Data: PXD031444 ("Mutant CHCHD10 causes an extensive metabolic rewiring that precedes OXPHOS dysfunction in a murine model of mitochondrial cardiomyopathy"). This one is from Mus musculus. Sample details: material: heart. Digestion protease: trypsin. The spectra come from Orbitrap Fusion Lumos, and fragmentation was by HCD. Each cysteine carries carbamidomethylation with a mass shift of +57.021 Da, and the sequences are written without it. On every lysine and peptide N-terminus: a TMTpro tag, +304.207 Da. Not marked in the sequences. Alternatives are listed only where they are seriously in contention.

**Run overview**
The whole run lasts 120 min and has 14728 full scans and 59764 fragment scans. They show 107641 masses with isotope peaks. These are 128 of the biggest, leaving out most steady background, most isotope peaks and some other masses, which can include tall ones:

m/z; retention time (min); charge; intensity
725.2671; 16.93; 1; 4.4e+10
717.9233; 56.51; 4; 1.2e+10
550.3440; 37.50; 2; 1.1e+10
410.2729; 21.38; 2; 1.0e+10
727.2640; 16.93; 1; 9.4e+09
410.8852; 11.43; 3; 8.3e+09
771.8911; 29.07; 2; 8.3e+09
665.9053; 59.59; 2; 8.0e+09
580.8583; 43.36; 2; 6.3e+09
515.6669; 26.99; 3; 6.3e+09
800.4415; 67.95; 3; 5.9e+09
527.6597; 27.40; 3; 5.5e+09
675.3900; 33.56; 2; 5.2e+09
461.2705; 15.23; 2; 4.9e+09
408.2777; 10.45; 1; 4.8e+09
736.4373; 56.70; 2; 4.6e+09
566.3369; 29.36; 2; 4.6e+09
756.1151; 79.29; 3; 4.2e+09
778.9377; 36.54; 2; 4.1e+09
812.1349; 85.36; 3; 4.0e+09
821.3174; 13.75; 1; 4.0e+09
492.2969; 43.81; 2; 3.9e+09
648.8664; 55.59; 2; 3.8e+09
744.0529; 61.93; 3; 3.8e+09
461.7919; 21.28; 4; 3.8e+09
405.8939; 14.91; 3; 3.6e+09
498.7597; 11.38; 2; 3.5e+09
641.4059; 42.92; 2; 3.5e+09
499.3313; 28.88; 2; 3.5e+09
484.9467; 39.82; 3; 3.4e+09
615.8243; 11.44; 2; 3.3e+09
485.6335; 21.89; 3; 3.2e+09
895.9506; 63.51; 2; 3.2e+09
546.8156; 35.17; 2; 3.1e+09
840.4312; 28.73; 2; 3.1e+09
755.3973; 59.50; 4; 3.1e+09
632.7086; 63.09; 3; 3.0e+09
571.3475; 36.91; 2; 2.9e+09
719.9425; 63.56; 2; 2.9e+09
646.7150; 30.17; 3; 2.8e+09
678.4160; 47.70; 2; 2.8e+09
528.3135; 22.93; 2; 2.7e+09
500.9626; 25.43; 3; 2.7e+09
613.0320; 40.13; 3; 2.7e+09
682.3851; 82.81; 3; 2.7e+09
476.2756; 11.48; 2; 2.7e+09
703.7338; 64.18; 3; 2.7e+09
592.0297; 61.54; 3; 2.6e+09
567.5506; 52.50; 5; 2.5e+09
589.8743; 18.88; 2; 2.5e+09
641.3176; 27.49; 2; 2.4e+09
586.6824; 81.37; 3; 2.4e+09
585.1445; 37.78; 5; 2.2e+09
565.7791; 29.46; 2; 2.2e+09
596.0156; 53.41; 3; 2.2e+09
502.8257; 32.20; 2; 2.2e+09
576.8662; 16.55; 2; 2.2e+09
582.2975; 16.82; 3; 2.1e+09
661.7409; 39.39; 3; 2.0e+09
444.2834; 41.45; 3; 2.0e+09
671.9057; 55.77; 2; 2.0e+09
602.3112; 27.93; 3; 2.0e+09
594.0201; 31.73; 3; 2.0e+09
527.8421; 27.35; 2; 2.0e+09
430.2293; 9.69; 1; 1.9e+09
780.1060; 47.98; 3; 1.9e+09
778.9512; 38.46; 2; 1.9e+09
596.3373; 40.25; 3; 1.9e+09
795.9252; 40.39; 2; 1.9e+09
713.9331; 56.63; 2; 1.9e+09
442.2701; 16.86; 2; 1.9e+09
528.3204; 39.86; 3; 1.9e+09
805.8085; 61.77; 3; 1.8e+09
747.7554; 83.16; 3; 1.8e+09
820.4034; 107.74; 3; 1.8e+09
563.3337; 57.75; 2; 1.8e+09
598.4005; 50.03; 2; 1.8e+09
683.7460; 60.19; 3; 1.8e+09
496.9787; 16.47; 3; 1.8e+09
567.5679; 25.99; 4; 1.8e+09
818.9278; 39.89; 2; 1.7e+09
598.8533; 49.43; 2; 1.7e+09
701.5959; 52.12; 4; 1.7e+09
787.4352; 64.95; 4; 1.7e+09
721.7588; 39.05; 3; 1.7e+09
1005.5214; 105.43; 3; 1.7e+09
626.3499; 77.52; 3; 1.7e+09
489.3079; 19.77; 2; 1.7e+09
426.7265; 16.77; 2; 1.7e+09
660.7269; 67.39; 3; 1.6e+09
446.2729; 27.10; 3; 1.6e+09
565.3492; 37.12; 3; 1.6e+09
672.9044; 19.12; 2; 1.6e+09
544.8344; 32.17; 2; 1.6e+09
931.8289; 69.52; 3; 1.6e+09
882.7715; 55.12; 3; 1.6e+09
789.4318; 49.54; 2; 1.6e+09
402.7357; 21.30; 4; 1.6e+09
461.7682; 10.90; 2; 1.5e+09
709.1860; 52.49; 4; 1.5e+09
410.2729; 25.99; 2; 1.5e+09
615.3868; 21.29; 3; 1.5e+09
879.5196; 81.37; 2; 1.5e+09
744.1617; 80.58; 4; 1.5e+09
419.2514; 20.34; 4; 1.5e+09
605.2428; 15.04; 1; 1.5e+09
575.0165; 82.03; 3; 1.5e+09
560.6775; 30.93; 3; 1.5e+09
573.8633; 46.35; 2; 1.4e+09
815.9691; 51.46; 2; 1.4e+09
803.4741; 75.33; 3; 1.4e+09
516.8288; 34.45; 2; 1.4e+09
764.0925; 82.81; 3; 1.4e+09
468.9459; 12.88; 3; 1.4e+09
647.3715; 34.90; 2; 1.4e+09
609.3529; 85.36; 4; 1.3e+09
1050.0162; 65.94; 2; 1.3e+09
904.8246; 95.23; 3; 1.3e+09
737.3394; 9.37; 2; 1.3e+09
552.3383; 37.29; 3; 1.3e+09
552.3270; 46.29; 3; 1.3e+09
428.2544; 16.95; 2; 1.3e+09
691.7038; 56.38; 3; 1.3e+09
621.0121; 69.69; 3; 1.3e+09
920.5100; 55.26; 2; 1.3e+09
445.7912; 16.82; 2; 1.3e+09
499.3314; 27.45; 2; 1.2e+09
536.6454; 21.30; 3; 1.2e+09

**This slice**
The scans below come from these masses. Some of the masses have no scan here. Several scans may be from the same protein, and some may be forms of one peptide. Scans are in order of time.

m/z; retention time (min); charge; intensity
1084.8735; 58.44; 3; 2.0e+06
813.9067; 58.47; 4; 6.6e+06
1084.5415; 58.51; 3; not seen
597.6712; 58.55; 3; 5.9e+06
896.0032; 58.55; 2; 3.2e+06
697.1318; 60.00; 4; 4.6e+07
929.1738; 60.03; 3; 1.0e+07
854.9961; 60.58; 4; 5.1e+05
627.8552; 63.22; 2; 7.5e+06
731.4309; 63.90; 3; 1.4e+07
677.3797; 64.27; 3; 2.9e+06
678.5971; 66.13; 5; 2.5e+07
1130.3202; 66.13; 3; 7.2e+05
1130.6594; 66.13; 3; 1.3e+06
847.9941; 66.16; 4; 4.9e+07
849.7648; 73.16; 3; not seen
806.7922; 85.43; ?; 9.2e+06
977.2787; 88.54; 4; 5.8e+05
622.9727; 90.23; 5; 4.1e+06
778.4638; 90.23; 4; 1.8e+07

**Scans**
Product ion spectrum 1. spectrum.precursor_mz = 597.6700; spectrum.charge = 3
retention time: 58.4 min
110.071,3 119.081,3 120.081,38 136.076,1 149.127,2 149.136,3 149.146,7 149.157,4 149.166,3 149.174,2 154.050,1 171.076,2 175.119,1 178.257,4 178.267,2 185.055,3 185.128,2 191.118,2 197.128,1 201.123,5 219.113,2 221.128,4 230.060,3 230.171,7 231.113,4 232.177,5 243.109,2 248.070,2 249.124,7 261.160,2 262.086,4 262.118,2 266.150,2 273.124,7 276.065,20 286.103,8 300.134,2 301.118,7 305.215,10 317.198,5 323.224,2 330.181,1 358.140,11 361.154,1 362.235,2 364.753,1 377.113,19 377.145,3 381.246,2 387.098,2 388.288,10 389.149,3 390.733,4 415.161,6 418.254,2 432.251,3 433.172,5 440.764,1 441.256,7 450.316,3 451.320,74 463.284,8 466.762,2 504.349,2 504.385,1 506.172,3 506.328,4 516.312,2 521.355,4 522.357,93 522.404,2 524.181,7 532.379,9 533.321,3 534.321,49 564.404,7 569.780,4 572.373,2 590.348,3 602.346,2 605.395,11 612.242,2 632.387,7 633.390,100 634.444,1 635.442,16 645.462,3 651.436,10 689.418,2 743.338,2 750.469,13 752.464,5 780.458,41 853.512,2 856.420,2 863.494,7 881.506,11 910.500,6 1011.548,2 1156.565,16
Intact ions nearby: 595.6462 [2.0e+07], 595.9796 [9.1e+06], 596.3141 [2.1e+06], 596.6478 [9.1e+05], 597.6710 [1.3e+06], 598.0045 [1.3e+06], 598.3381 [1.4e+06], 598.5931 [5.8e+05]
Annotation:
y1 +K	451.320
y2 +A	522.357
y3 +I	635.442
y4 +D	750.469
y5 +C	910.500
y6 +T	1011.548
b1 +G	362.235
b2 +T	463.284
b3 +A	534.321
b4 +V	633.390
b5 +F	780.458
b6 +T	881.506
b8 +CD	1156.565
y2-H2O	504.349
b3-H2O	516.312
b6-H2O	863.494
a3	506.328
a4	605.395
a5	752.464
a6	853.512
int(IA)	185.128
int(FT-CO)	221.128
int(FT-H2O)	231.113
int(CD-CO)	248.070
int(FT)	249.124
int(TC)	262.086
int(CD)	276.065
int(TCD)	377.113
int(CDI)	389.149
int(FTCD)	524.181
Imm-F	120.081
cleaved tag	305.215
Rank 1: GTAVFTCDIAK
Match confidence: secure, 99%
From: Titin (Ttn, A2ASS6)

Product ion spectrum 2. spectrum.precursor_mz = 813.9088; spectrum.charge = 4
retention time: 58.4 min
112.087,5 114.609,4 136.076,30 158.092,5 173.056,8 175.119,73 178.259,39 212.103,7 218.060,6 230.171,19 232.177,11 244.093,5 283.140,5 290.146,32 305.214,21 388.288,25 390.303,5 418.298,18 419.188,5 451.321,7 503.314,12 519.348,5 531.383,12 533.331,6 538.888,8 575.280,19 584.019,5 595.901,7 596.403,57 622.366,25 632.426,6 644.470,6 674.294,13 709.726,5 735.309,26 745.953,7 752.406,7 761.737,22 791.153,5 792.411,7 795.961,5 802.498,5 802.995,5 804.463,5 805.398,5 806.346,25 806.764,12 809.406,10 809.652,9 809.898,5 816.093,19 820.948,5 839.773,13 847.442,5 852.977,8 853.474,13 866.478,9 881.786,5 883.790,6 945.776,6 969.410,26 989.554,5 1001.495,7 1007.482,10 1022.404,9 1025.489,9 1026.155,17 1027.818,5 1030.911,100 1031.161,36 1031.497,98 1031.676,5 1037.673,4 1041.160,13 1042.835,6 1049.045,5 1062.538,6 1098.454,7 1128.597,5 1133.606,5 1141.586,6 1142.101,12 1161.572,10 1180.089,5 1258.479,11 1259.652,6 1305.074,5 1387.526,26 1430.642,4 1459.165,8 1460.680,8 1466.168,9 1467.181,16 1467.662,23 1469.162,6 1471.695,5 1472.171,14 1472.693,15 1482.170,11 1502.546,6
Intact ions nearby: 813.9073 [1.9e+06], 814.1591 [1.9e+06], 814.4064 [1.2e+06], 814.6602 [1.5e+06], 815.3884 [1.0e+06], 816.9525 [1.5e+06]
Annotation:
y1 +R	175.119
y2 +D	290.146
y3 +E	419.188
y5 +GV	575.280
y6 +C	735.309
y7 +A	806.346
y8 +Y	969.410
y9 +E	1098.454
y10 +C	1258.479
y11 +E	1387.526
y12 +D	1502.546
y16²⁺	1030.911
b1 +L	418.298
b2 +I	531.383
b3 +I	644.470
b4²⁺ +K	538.888
b5²⁺ +D	596.403
b7³⁺ +CR	503.314
b9³⁺ +LE	584.019
b10³⁺ +D	622.366
b13²⁺ +ECE	1142.101
b13³⁺	761.737
b14³⁺ +Y	816.093
b15³⁺ +A	839.773
y1-NH3	158.092
y16-NH3²⁺	1022.404
b7-NH3²⁺	745.953
b8-NH3²⁺	802.498
a1	390.303
precursor-NH3⁴⁺	809.406
int(CG)	218.060
Imm-R-NH3	112.087
Imm-Y	136.076
cleaved tag	305.214
b8-NH3²⁺+i	802.995
precursor-NH3⁴⁺+i	809.652
precursor-NH3⁴⁺+2i	809.898
Rank 1: LIIKDCRLEDECEYACGVEDR with an M+1 precursor
Match confidence: secure, 99%
From: Titin (Ttn, A2ASS6)

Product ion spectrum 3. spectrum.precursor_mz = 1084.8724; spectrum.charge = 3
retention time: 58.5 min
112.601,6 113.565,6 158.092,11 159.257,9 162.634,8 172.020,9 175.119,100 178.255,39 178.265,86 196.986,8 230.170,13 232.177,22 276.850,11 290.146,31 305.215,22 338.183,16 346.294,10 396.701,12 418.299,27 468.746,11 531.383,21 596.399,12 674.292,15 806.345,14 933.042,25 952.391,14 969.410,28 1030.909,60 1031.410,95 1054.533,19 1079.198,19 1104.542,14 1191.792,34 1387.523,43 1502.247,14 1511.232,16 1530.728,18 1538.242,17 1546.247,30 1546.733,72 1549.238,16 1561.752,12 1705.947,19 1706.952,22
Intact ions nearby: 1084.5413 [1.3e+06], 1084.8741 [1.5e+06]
Annotation:
y1 +R	175.119
y2 +D	290.146
y7	806.345
y8 +Y	969.410
y11 +ECE	1387.523
y16²⁺	1030.909
b1 +L	418.299
b2 +I	531.383
b5 +IKD	1191.792
b5²⁺	596.399
b10²⁺	933.042
y1-NH3	158.092
y8-NH3	952.391
b20-NH3²⁺	1530.728
cleaved tag	305.215
y16²⁺+i	1031.410
Rank 1: LIIKDCRLEDECEYACGVEDR with an M+1 precursor
Match confidence: probable, 90%
From: Titin (Ttn, A2ASS6)

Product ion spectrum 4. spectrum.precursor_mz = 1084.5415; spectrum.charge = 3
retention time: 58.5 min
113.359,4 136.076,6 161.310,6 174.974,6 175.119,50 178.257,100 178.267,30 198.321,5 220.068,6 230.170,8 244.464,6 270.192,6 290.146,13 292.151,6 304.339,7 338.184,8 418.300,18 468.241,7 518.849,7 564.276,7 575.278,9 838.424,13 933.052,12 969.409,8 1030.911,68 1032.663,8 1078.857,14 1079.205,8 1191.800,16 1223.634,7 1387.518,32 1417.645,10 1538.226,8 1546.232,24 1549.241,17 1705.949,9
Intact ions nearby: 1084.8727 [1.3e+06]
Annotation:
y1 +R	175.119
y2 +D	290.146
y5 +GVE	575.278
y8 +YAC	969.409
y11 +ECE	1387.518
y16²⁺	1030.911
y20²⁺	1417.645
b1 +L	418.300
b5	1191.800
b10²⁺	933.052
b14²⁺	1223.634
precursor-NH3³⁺	1078.857
int(RL)	270.192
Imm-Y	136.076
Rank 1: LIIKDCRLEDECEYACGVEDR
Match confidence: probable, 90%
From: Titin (Ttn, A2ASS6)

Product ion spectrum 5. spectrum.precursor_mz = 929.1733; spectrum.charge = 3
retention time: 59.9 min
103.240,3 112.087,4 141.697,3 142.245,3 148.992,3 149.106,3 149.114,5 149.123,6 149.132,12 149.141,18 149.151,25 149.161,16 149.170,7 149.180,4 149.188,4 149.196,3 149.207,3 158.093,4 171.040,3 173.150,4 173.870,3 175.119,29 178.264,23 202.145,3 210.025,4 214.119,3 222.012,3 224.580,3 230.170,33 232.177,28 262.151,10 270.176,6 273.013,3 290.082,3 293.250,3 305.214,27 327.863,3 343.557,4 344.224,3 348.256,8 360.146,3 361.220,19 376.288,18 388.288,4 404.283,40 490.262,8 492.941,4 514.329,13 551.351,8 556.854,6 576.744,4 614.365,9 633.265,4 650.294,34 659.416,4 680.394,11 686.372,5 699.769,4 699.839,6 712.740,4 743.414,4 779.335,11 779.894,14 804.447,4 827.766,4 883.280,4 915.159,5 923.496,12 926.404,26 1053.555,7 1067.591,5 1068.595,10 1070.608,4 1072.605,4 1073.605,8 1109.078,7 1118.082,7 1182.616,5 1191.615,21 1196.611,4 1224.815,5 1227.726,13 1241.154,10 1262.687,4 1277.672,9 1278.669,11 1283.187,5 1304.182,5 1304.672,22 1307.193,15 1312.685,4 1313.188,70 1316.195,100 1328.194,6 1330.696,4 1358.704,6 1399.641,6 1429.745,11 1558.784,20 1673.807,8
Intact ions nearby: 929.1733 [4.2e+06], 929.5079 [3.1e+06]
Annotation:
y1 +R	175.119
y2 +S	262.151
y3 +V	361.220
y4 +E	490.262
y5 +C	650.294
y6 +E	779.335
y7 +F	926.404
y8 +K	1358.704
y9 +A	1429.745
y10 +E	1558.784
y10²⁺	779.894
y11 +D	1673.807
y12²⁺ +K	1053.555
y13²⁺ +E	1118.082
y14²⁺ +F	1191.615
b1 +V	404.283
b2 +F	551.351
b3 +E	680.394
b4²⁺ +K	556.854
b5 +D	1227.726
b5²⁺	614.365
b13²⁺	1262.687
y1-NH3	158.093
y5-NH3	633.265
y13-H2O²⁺	1109.078
y14-H2O²⁺	1182.616
a1	376.288
precursor-NH3³⁺	923.496
Imm-R-NH3	112.087
cleaved tag	305.214
Rank 1: VFEKDEAKFECEVSR
Match confidence: secure, 99%
From: Titin (Ttn, A2ASS6)

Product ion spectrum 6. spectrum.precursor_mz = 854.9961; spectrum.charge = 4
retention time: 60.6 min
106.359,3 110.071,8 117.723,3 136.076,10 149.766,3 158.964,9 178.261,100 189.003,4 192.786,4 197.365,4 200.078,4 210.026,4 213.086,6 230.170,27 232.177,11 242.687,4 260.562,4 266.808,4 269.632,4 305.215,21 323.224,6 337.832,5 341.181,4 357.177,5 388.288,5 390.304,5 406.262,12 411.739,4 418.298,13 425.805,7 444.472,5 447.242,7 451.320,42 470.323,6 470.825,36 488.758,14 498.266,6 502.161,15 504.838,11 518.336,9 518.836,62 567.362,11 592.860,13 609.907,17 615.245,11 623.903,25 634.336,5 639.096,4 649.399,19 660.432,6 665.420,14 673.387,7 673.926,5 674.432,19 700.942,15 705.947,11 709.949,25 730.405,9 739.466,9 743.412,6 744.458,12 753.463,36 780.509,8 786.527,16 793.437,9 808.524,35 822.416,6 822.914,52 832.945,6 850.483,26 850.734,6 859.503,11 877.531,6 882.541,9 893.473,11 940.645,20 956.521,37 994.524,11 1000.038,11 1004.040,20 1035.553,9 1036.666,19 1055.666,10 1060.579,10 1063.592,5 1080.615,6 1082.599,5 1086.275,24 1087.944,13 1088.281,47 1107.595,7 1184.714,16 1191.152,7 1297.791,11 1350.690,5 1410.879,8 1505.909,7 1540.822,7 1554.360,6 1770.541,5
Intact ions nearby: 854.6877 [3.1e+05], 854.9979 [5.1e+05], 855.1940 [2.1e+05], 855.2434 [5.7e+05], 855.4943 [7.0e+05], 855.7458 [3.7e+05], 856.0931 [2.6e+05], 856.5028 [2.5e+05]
Annotation:
y1 +K	451.320
y3 +GK	940.645
y3²⁺	470.825
y4 +D	1055.666
y5 +E	1184.714
y5²⁺	592.860
y6 +I	1297.791
y6²⁺	649.399
y7 +I	1410.879
y7²⁺	705.947
y9²⁺ +CE	850.483
y11²⁺ +PD	956.521
y12²⁺ +S	1000.038
y13²⁺ +A	1035.553
y16²⁺ +PLT	1191.152
b1 +L	418.298
b2²⁺ +K	425.805
b4 +GE	1036.666
b4²⁺	518.836
b5²⁺ +P	567.362
b6²⁺ +L	623.903
b7²⁺ +T	674.432
b8²⁺ +A	709.949
b9 +S	1505.909
b9²⁺	753.463
b11²⁺ +PD	859.503
b13²⁺ +CE	1004.040
b14²⁺ +I	1060.579
b7-H2O²⁺	665.420
b8-H2O²⁺	700.942
b9-H2O²⁺	744.458
a1	390.304
precursor-NH3⁴⁺	850.734
int(PD)	213.086
int(TASP)	357.177
int(PDCE)	502.161
int(PDCEI)	615.245
cleaved tag	305.215
Rank 1: LKGEPLTASPDCEIIEDGKK
Match confidence: secure, 99%
From: Titin (Ttn, A2ASS6)

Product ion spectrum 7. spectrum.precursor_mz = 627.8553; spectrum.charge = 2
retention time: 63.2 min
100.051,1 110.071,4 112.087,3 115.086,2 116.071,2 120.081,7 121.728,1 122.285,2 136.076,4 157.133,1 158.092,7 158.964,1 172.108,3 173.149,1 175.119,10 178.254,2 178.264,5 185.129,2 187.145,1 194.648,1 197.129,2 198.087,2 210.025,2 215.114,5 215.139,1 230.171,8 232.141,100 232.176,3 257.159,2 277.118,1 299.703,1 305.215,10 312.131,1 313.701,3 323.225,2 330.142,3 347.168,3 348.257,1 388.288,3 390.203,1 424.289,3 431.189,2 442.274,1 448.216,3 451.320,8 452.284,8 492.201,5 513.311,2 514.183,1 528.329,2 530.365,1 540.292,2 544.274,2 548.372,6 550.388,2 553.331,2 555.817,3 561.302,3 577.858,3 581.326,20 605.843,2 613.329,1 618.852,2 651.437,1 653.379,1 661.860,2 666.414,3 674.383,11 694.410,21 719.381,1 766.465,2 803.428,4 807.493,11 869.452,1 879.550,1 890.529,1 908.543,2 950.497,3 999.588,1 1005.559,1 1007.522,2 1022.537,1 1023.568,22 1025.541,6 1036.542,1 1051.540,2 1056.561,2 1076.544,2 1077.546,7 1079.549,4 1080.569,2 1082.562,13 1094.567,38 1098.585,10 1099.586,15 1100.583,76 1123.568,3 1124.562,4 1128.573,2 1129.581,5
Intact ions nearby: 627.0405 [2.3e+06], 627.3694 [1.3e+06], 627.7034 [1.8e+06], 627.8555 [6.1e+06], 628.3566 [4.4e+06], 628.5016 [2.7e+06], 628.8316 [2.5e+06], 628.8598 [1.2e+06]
Annotation:
y1 +R	175.119
y2 +G	232.141
y3 +D	347.168
y4 +T	448.216
y5 +L	561.302
y6 +I	674.383
y7 +E	803.428
b1 +F	452.284
b2 +E	581.326
b3 +I	694.410
b4 +L	807.493
b5 +T	908.543
b6 +D	1023.568
y1-NH3	158.092
y2-NH3	215.114
y3-NH3	330.142
y4-NH3	431.189
y5-NH3	544.274
b5-H2O	890.529
b6-H2O	1005.559
a1	424.289
a2	553.331
a3	666.414
precursor-H2O²⁺	618.852
int(LT-CO)	187.145
int(LT-H2O)	197.129
int(LT)	215.139
Imm-R-NH3	112.087
Imm-F	120.081
cleaved tag	305.215
Rank 1: FEILTDGR
Match confidence: secure, 99%
From: Titin (Ttn, A2ASS6)

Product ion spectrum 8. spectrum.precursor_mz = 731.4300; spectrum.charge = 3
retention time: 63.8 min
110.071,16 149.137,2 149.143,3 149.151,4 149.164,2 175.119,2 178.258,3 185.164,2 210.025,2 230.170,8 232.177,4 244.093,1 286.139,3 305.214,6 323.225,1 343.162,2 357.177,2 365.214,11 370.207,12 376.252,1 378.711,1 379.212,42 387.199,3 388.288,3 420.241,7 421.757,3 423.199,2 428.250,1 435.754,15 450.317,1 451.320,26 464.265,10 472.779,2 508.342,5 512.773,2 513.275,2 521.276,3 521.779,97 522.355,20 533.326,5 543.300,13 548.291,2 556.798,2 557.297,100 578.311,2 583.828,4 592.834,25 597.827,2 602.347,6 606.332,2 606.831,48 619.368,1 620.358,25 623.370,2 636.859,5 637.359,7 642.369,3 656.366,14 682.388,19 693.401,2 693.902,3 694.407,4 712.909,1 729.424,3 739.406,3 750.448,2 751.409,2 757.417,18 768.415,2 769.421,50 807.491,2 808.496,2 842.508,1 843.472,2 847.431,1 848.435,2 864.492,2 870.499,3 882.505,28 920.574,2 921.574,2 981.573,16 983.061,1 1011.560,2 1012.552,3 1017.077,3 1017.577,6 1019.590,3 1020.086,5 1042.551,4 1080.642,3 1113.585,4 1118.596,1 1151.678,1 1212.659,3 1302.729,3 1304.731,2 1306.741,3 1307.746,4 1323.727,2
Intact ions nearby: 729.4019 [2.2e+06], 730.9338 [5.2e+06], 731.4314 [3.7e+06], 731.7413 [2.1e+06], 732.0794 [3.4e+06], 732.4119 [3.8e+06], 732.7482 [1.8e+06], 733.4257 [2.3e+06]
Annotation:
y1 +K	451.320
y2 +G	508.342
y3 +D	623.370
y4 +A	694.407
y5 +I	807.491
y6 +I	920.574
b1 +A	376.252
b3 +SD	578.311
b6²⁺ +KFD	636.859
b7²⁺ +I	693.401
cleaved tag	305.214
b6²⁺+i	637.359
b7²⁺+i	693.902
y6+i	921.574
Rank 1: ASDKFDIIADGK
Match confidence: probable, 90%
From: Titin (Ttn, A2ASS6)

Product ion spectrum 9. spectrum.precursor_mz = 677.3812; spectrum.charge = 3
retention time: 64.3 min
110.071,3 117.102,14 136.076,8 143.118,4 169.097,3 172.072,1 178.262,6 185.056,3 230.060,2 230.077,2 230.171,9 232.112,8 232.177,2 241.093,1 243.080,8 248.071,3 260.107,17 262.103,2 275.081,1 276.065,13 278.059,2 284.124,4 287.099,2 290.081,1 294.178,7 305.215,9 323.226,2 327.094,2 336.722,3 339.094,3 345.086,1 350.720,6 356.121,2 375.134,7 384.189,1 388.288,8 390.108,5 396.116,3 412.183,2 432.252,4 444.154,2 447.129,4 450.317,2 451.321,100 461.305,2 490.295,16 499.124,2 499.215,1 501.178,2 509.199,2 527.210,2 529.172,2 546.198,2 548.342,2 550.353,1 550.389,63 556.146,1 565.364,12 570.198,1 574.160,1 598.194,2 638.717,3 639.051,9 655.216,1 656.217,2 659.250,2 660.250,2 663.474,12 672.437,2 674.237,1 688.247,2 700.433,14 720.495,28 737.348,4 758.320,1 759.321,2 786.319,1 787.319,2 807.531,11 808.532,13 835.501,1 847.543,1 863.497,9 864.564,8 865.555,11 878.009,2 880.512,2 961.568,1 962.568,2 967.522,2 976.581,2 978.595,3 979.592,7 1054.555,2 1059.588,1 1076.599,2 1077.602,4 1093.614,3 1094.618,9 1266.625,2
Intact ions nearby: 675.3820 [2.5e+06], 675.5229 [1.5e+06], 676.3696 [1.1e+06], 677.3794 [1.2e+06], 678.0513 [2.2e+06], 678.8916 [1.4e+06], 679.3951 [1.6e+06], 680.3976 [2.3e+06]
Annotation:
y1 +K	451.321
y2 +N	565.364
y5 +CEL	967.522
y6 +S	1054.555
b2 +GQ	490.295
b4 +PL	700.433
b5 +Y	863.497
b6 +L	976.581
y2-NH3	548.342
a4	672.437
a5	835.501
Imm-Y	136.076
cleaved tag	305.215
Rank 1: GQPLYLSCELNK
Match confidence: secure, 99%
From: Titin (Ttn, A2ASS6)

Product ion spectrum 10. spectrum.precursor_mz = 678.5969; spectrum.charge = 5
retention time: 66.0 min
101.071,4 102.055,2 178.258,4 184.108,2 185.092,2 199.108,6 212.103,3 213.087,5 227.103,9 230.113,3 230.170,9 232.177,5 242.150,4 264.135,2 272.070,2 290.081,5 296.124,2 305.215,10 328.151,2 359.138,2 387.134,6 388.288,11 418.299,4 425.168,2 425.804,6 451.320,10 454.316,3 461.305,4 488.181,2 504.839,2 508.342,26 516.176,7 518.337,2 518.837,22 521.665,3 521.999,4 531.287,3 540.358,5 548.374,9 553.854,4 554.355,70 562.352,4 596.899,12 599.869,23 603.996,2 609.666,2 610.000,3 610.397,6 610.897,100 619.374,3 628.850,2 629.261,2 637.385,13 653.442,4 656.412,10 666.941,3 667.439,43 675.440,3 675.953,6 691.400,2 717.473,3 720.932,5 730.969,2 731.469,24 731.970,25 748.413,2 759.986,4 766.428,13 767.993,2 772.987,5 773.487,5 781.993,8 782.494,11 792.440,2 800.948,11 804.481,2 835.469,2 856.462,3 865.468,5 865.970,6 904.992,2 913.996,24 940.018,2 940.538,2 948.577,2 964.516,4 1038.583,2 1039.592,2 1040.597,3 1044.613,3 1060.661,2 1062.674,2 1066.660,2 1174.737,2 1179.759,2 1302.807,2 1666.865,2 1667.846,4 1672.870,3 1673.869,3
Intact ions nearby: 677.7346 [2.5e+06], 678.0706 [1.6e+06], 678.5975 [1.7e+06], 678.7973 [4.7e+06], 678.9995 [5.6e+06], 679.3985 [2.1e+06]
Annotation:
y1 +K	451.320
y2 +G	508.342
y3 +E	637.385
y4 +E	766.428
y5²⁺ +K	599.869
y6²⁺ +I	656.412
y7²⁺ +E	720.932
y8²⁺ +C	800.948
y9²⁺ +E	865.468
y10²⁺ +P	913.996
y10³⁺	609.666
y11²⁺ +T	964.516
b1 +L	418.299
b2²⁺ +K	425.804
b3²⁺ +G	454.316
b4²⁺ +E	518.837
b5²⁺ +A	554.355
b6²⁺ +L	610.897
b7²⁺ +L	667.439
b8²⁺ +Q	731.469
b9²⁺ +T	781.993
y3-H2O	619.374
y4-H2O	748.413
y8-NH3²⁺	792.440
y9-H2O²⁺	856.462
y10-H2O²⁺	904.992
b9-H2O²⁺	772.987
b9-NH3²⁺	773.487
int(TP)	199.108
int(QT-H2O)	212.103
int(PE)	227.103
int(QT)	230.113
int(LQ)	242.150
int(EC-H2O)	272.070
int(EC)	290.081
int(TPE)	328.151
int(PEC)	387.134
int(TPEC)	488.181
int(PECE)	516.176
int(KE)	562.352
int(PECEI)	629.261
int(EIK)	675.440
int(KEE)	691.400
int(EIKE)	804.481
int(CEIK)	835.469
Imm-Q	101.071
Imm-E	102.055
cleaved tag	305.215
y10³⁺+i	610.000
b8²⁺+i	731.970
b9²⁺+i	782.494
y9²⁺+i	865.970
Rank 1: LKGEALLQTPECEIKEEGK
Match confidence: secure, 99%
From: Titin (Ttn, A2ASS6)

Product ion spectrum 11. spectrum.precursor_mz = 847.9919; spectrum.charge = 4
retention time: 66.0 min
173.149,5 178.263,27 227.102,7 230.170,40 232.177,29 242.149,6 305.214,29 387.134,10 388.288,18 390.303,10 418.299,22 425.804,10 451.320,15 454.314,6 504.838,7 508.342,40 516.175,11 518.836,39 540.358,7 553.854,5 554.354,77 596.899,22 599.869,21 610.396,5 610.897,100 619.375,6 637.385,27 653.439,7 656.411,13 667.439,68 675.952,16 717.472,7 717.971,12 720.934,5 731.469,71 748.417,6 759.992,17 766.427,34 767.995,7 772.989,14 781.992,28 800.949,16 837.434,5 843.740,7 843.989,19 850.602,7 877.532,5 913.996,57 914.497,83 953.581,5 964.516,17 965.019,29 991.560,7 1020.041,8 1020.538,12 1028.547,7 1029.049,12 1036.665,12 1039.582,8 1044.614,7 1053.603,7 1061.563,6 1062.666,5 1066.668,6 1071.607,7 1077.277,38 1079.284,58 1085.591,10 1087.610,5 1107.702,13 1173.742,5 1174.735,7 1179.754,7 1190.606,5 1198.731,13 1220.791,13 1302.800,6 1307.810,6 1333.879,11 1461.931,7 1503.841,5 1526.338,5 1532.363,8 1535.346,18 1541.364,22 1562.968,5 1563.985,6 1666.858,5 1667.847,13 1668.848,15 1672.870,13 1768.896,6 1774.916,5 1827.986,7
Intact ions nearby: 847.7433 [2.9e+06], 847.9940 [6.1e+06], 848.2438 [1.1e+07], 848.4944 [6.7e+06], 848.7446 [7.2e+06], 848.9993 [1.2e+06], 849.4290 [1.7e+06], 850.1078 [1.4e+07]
Same neutral mass as scan 10, in a different charge state and at about the same time. Recurring here: scan 10's y3, y4, y5²⁺, y6²⁺, y7²⁺, y8²⁺, y10²⁺ and y11²⁺.
Annotation:
y1 +K	451.320
y2 +G	508.342
y3 +E	637.385
y4 +E	766.427
y5 +K	1198.731
y5²⁺	599.869
y6²⁺ +I	656.411
y7²⁺ +E	720.934
y8²⁺ +C	800.949
y10²⁺ +PE	913.996
y11²⁺ +T	964.516
y12²⁺ +Q	1028.547
b1 +L	418.299
b2 +K	850.602
b2²⁺	425.804
b3²⁺ +G	454.314
b4 +E	1036.665
b4²⁺	518.836
b5 +A	1107.702
b5²⁺	554.354
b6 +L	1220.791
b6²⁺	610.897
b7 +L	1333.879
b7²⁺	667.439
b8 +Q	1461.931
b8²⁺	731.469
b9 +T	1562.968
b9²⁺	781.992
b13²⁺	1039.582
y3-H2O	619.375
y4-H2O	748.417
y12-NH3²⁺	1020.041
b9-H2O²⁺	772.989
b14-NH3²⁺	1087.610
a1	390.303
precursor-NH3⁴⁺	843.740
int(PE)	227.102
int(LQ)	242.149
int(PEC)	387.134
int(PECE)	516.175
int(PECEIK)	1061.563
cleaved tag	305.214
precursor-NH3⁴⁺+i	843.989
y10²⁺+i	914.497
y11²⁺+i	965.019
y12-NH3²⁺+i	1020.538
y12²⁺+i	1029.049
b9+i	1563.985
Rank 1: LKGEALLQTPECEIKEEGK
Match confidence: secure, 99%
From: Titin (Ttn, A2ASS6)

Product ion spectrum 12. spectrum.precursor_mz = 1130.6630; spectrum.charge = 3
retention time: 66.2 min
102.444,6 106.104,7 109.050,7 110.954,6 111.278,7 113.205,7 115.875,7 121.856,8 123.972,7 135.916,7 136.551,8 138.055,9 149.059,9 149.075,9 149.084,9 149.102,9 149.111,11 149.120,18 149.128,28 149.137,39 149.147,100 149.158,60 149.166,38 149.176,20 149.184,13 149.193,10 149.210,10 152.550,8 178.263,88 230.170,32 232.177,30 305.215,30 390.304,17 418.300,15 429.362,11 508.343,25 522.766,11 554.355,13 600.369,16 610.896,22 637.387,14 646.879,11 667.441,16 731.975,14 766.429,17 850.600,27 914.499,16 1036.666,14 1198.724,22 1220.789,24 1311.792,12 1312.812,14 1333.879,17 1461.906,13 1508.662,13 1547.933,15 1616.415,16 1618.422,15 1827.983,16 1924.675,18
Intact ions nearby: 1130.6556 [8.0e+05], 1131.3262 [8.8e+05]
Annotation:
y2 +GK	508.343
y3 +E	637.387
y4 +E	766.429
y5 +K	1198.724
b1 +L	418.300
b2 +K	850.600
b4 +GE	1036.666
b5²⁺ +A	554.355
b6 +L	1220.789
b6²⁺	610.896
b7 +L	1333.879
b7²⁺	667.441
a1	390.304
cleaved tag	305.215
Rank 1: LKGEALLQTPECEIKEEGK with an M+1 precursor
Match confidence: secure, 99%
From: Titin (Ttn, A2ASS6)

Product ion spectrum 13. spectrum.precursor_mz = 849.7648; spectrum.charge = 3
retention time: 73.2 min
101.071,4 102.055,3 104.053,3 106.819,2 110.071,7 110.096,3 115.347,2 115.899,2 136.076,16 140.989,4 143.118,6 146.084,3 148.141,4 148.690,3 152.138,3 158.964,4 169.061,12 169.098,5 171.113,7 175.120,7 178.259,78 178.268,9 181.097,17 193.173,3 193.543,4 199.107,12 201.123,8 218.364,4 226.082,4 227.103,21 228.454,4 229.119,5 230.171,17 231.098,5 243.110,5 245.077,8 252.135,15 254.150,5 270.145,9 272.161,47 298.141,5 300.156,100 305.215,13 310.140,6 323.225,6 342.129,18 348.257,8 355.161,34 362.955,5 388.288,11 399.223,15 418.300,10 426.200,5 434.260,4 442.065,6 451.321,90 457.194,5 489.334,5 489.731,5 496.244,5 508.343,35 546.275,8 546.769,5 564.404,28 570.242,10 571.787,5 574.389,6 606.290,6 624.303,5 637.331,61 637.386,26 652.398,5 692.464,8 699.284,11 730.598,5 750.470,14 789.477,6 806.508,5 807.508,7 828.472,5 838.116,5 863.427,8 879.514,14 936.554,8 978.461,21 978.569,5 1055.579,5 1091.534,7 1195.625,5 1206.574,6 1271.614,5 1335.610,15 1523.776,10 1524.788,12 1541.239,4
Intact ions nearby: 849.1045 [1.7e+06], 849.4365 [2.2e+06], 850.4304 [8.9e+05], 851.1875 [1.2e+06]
Annotation:
y1 +K	451.321
y2 +G	508.343
y3 +E	637.386
y4 +I	750.470
y5 +E	879.514
b3 +NAM[+15.9949]	637.331
b5 +PE	863.427
b6 +D	978.461
b7 +I	1091.534
b8 +D	1206.574
b9 +E	1335.610
b9-CH4SO	1271.614
int(AVE)	300.156
int(PED)	342.129
int(PEDID)	570.242
int(PEDIDE)	699.284
Imm-E	102.055
Imm-M	104.053
Imm-Y	136.076
cleaved tag	305.215
Rank 1: NAM[+15.9949]PEDIDEYAVEIEGK
Match confidence: secure, 99%
From: Titin (Ttn, A2ASS6)

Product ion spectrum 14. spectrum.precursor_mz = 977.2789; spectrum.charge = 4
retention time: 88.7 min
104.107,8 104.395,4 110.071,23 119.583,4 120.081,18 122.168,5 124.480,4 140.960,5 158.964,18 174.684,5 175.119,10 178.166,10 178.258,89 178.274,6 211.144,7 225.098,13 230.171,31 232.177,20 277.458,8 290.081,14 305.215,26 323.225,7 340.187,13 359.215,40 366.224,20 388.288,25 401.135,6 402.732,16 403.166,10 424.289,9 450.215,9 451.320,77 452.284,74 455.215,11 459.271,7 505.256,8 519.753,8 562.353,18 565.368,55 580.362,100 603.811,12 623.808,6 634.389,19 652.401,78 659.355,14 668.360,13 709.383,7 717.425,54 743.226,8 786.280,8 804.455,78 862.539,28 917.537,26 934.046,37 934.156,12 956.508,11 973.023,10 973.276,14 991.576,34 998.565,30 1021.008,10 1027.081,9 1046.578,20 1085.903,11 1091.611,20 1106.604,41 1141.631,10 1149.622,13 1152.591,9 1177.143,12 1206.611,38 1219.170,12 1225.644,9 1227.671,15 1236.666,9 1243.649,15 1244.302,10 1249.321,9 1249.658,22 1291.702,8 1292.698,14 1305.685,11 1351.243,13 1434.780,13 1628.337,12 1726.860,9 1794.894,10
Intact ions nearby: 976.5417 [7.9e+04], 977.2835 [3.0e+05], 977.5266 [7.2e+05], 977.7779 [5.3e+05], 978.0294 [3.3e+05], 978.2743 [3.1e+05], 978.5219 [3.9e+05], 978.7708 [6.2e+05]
Annotation:
y1 +K	451.320
y2 +E	580.362
y3 +H	717.425
y3²⁺	359.215
y4 +S	804.455
y4²⁺	402.732
y5 +L	917.537
y5²⁺	459.271
y6 +E	1046.578
y7 +C	1206.611
y7²⁺	603.811
y8 +V	1305.685
y16²⁺	1236.666
y19³⁺ +QTV	934.156
b1 +F	452.284
b2 +I	565.368
b3 +S	652.401
b5 +PL	862.539
b6 +E	991.576
b7 +D	1106.604
b10 +QTV	1434.780
b11²⁺ +K	934.046
b12²⁺ +E	998.565
b13²⁺ +G	1027.081
b15²⁺ +QT	1141.631
b16²⁺ +A	1177.143
b17²⁺ +T	1227.671
b25³⁺	1152.591
y2-H2O	562.353
b3-H2O	634.389
b17-NH3²⁺	1219.170
b18-NH3²⁺	1292.698
a1	424.289
precursor-NH3⁴⁺	973.023
int(PL)	211.144
int(SH)	225.098
int(CE)	290.081
int(PLE)	340.187
int(CEL)	403.166
int(PLED)	455.215
Imm-H	110.071
Imm-F	120.081
cleaved tag	305.215
precursor-NH3⁴⁺+i	973.276
Rank 1: FISPLEDQTVKEGQTATFVCELSHEK
Match confidence: secure, 99%
From: Titin (Ttn, A2ASS6)

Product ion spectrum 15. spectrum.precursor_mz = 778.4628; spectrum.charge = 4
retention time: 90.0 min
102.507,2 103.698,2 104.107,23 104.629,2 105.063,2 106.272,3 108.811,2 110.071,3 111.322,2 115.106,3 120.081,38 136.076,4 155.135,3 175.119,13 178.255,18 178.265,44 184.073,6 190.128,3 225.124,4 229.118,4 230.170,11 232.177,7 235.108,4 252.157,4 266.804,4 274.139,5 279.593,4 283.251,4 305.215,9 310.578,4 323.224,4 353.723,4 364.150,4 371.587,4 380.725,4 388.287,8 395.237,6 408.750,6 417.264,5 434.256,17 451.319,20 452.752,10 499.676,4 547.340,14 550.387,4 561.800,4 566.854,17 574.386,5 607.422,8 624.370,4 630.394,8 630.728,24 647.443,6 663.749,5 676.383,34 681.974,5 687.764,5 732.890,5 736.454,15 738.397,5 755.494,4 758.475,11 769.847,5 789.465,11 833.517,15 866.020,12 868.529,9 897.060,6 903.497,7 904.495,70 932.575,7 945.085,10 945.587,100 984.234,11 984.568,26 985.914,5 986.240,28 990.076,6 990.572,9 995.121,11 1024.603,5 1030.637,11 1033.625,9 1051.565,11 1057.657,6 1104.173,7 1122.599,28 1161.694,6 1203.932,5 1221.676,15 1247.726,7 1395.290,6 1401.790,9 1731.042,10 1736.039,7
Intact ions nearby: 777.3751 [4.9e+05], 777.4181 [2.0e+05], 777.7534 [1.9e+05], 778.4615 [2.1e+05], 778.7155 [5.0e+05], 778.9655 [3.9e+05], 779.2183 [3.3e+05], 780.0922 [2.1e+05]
Annotation:
y1 +R	175.119
y2 +K	607.422
y4 +PE	833.517
y4²⁺	417.264
y5 +V	932.575
y6 +T	1033.625
y7²⁺ +V	566.854
y8 +D	1247.726
y8²⁺	624.370
y10²⁺ +LK	897.060
y11²⁺ +P	945.587
y11³⁺	630.728
y12²⁺ +V	995.121
y12³⁺	663.749
y13²⁺ +A	1030.637
y14²⁺ +F	1104.173
y15²⁺ +D	1161.694
b1 +E	434.256
b2 +I	547.340
b3 +E	676.383
b4 +L	789.465
b5 +D	904.495
b6 +F	1051.565
b7 +A	1122.599
b8 +V	1221.676
b12²⁺	990.076
y4-NH3²⁺	408.750
int(LD)	229.118
int(PLKD)	758.475
Imm-F	120.081
cleaved tag	305.215
b12²⁺+i	990.572
Rank 1: EIELDFAVPLKDVTVPEKR
Match confidence: secure, 99%
From: Titin (Ttn, A2ASS6)

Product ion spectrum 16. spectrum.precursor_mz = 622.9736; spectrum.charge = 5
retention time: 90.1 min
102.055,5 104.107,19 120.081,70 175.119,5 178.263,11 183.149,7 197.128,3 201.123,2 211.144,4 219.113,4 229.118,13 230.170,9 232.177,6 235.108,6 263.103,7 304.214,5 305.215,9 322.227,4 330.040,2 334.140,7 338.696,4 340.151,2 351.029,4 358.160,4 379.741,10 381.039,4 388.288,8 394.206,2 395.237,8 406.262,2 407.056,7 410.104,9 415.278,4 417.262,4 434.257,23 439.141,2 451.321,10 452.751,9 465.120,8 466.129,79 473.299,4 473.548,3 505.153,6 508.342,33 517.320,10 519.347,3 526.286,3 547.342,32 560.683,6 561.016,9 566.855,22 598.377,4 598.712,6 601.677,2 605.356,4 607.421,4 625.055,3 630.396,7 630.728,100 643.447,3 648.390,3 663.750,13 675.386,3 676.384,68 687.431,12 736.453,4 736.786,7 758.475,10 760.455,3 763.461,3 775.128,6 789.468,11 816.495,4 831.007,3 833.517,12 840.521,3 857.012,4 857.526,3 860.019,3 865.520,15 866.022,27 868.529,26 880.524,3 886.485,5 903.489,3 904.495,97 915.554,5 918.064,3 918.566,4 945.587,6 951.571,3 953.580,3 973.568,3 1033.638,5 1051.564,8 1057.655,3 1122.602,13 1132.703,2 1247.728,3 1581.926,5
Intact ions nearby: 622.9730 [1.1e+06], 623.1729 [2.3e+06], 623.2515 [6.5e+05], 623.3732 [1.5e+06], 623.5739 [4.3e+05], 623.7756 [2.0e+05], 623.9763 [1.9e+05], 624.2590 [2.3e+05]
Same neutral mass as scan 15, in a different charge state and at about the same time. Shared peaks include scan 15's y4, y4²⁺, y6, y7²⁺, y8, y11²⁺, y11³⁺ and y12³⁺.
Annotation:
y1 +R	175.119
y2 +K	607.421
y2²⁺	304.214
y4 +PE	833.517
y4²⁺	417.262
y6 +TV	1033.638
y6²⁺	517.320
y7 +V	1132.703
y7²⁺	566.855
y8 +D	1247.728
y9²⁺ +K	840.521
y9³⁺	560.683
y10³⁺ +L	598.377
y11²⁺ +P	945.587
y11³⁺	630.728
y12³⁺ +V	663.750
y13³⁺ +A	687.431
b1 +E	434.257
b2 +I	547.342
b3 +E	676.384
b4 +L	789.468
b5 +D	904.495
b6 +F	1051.564
b7 +A	1122.602
y4-NH3	816.495
y5-NH3	915.554
b5-H2O	886.485
a1	406.262
a2	519.347
a3	648.390
int(PL-CO)	183.149
int(VP)	197.128
int(VT)	201.123
int(PL)	211.144
int(FA)	219.113
int(LD)	229.118
int(DF-CO)	235.108
int(DF)	263.103
int(DFA)	334.140
int(ELD-H2O)	340.151
int(ELD)	358.160
int(PLK)	643.447
int(PLKD)	758.475
Imm-E	102.055
Imm-F	120.081
cleaved tag	305.215
y9³⁺+i	561.016
y10³⁺+i	598.712
Rank 1: EIELDFAVPLKDVTVPEKR
Match confidence: secure, 99%
From: Titin (Ttn, A2ASS6)

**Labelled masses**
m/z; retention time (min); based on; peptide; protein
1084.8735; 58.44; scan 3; LIIKDCRLEDECEYACGVEDR with an M+1 precursor; Ttn
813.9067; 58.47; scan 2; LIIKDCRLEDECEYACGVEDR with an M+1 precursor; Ttn
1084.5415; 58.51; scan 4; LIIKDCRLEDECEYACGVEDR; Ttn
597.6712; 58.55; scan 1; GTAVFTCDIAK; Ttn
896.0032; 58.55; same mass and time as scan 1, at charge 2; GTAVFTCDIAK; Ttn
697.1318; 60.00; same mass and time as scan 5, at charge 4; VFEKDEAKFECEVSR; Ttn
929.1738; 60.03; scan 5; VFEKDEAKFECEVSR; Ttn
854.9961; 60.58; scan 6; LKGEPLTASPDCEIIEDGKK; Ttn
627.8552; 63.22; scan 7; FEILTDGR; Ttn
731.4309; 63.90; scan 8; ASDKFDIIADGK; Ttn
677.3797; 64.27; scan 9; GQPLYLSCELNK; Ttn
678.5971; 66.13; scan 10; LKGEALLQTPECEIKEEGK; Ttn
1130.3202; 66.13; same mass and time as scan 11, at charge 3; LKGEALLQTPECEIKEEGK; Ttn
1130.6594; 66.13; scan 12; LKGEALLQTPECEIKEEGK with an M+1 precursor; Ttn
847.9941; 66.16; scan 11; LKGEALLQTPECEIKEEGK; Ttn
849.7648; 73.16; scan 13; NAM[+15.9949]PEDIDEYAVEIEGK; Ttn
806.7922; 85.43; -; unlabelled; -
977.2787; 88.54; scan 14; FISPLEDQTVKEGQTATFVCELSHEK; Ttn
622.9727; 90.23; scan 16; EIELDFAVPLKDVTVPEKR; Ttn
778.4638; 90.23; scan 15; EIELDFAVPLKDVTVPEKR; Ttn

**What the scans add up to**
- Scans 1, 2, 3, 4, 5, 6, 7, 8, 9, 10, 11, 12, 13, 14, 15 and 16: 11 peptides of Titin (Ttn, A2ASS6). These scans cover residues 13016-13027, 13110-13120, 13157-13173, 13272-13290, 13315-13326, 13365-13390, 13574-13593, 13640-13654, 13930-13948, 14297-14304 and 14668-14688 of its 35213 residues.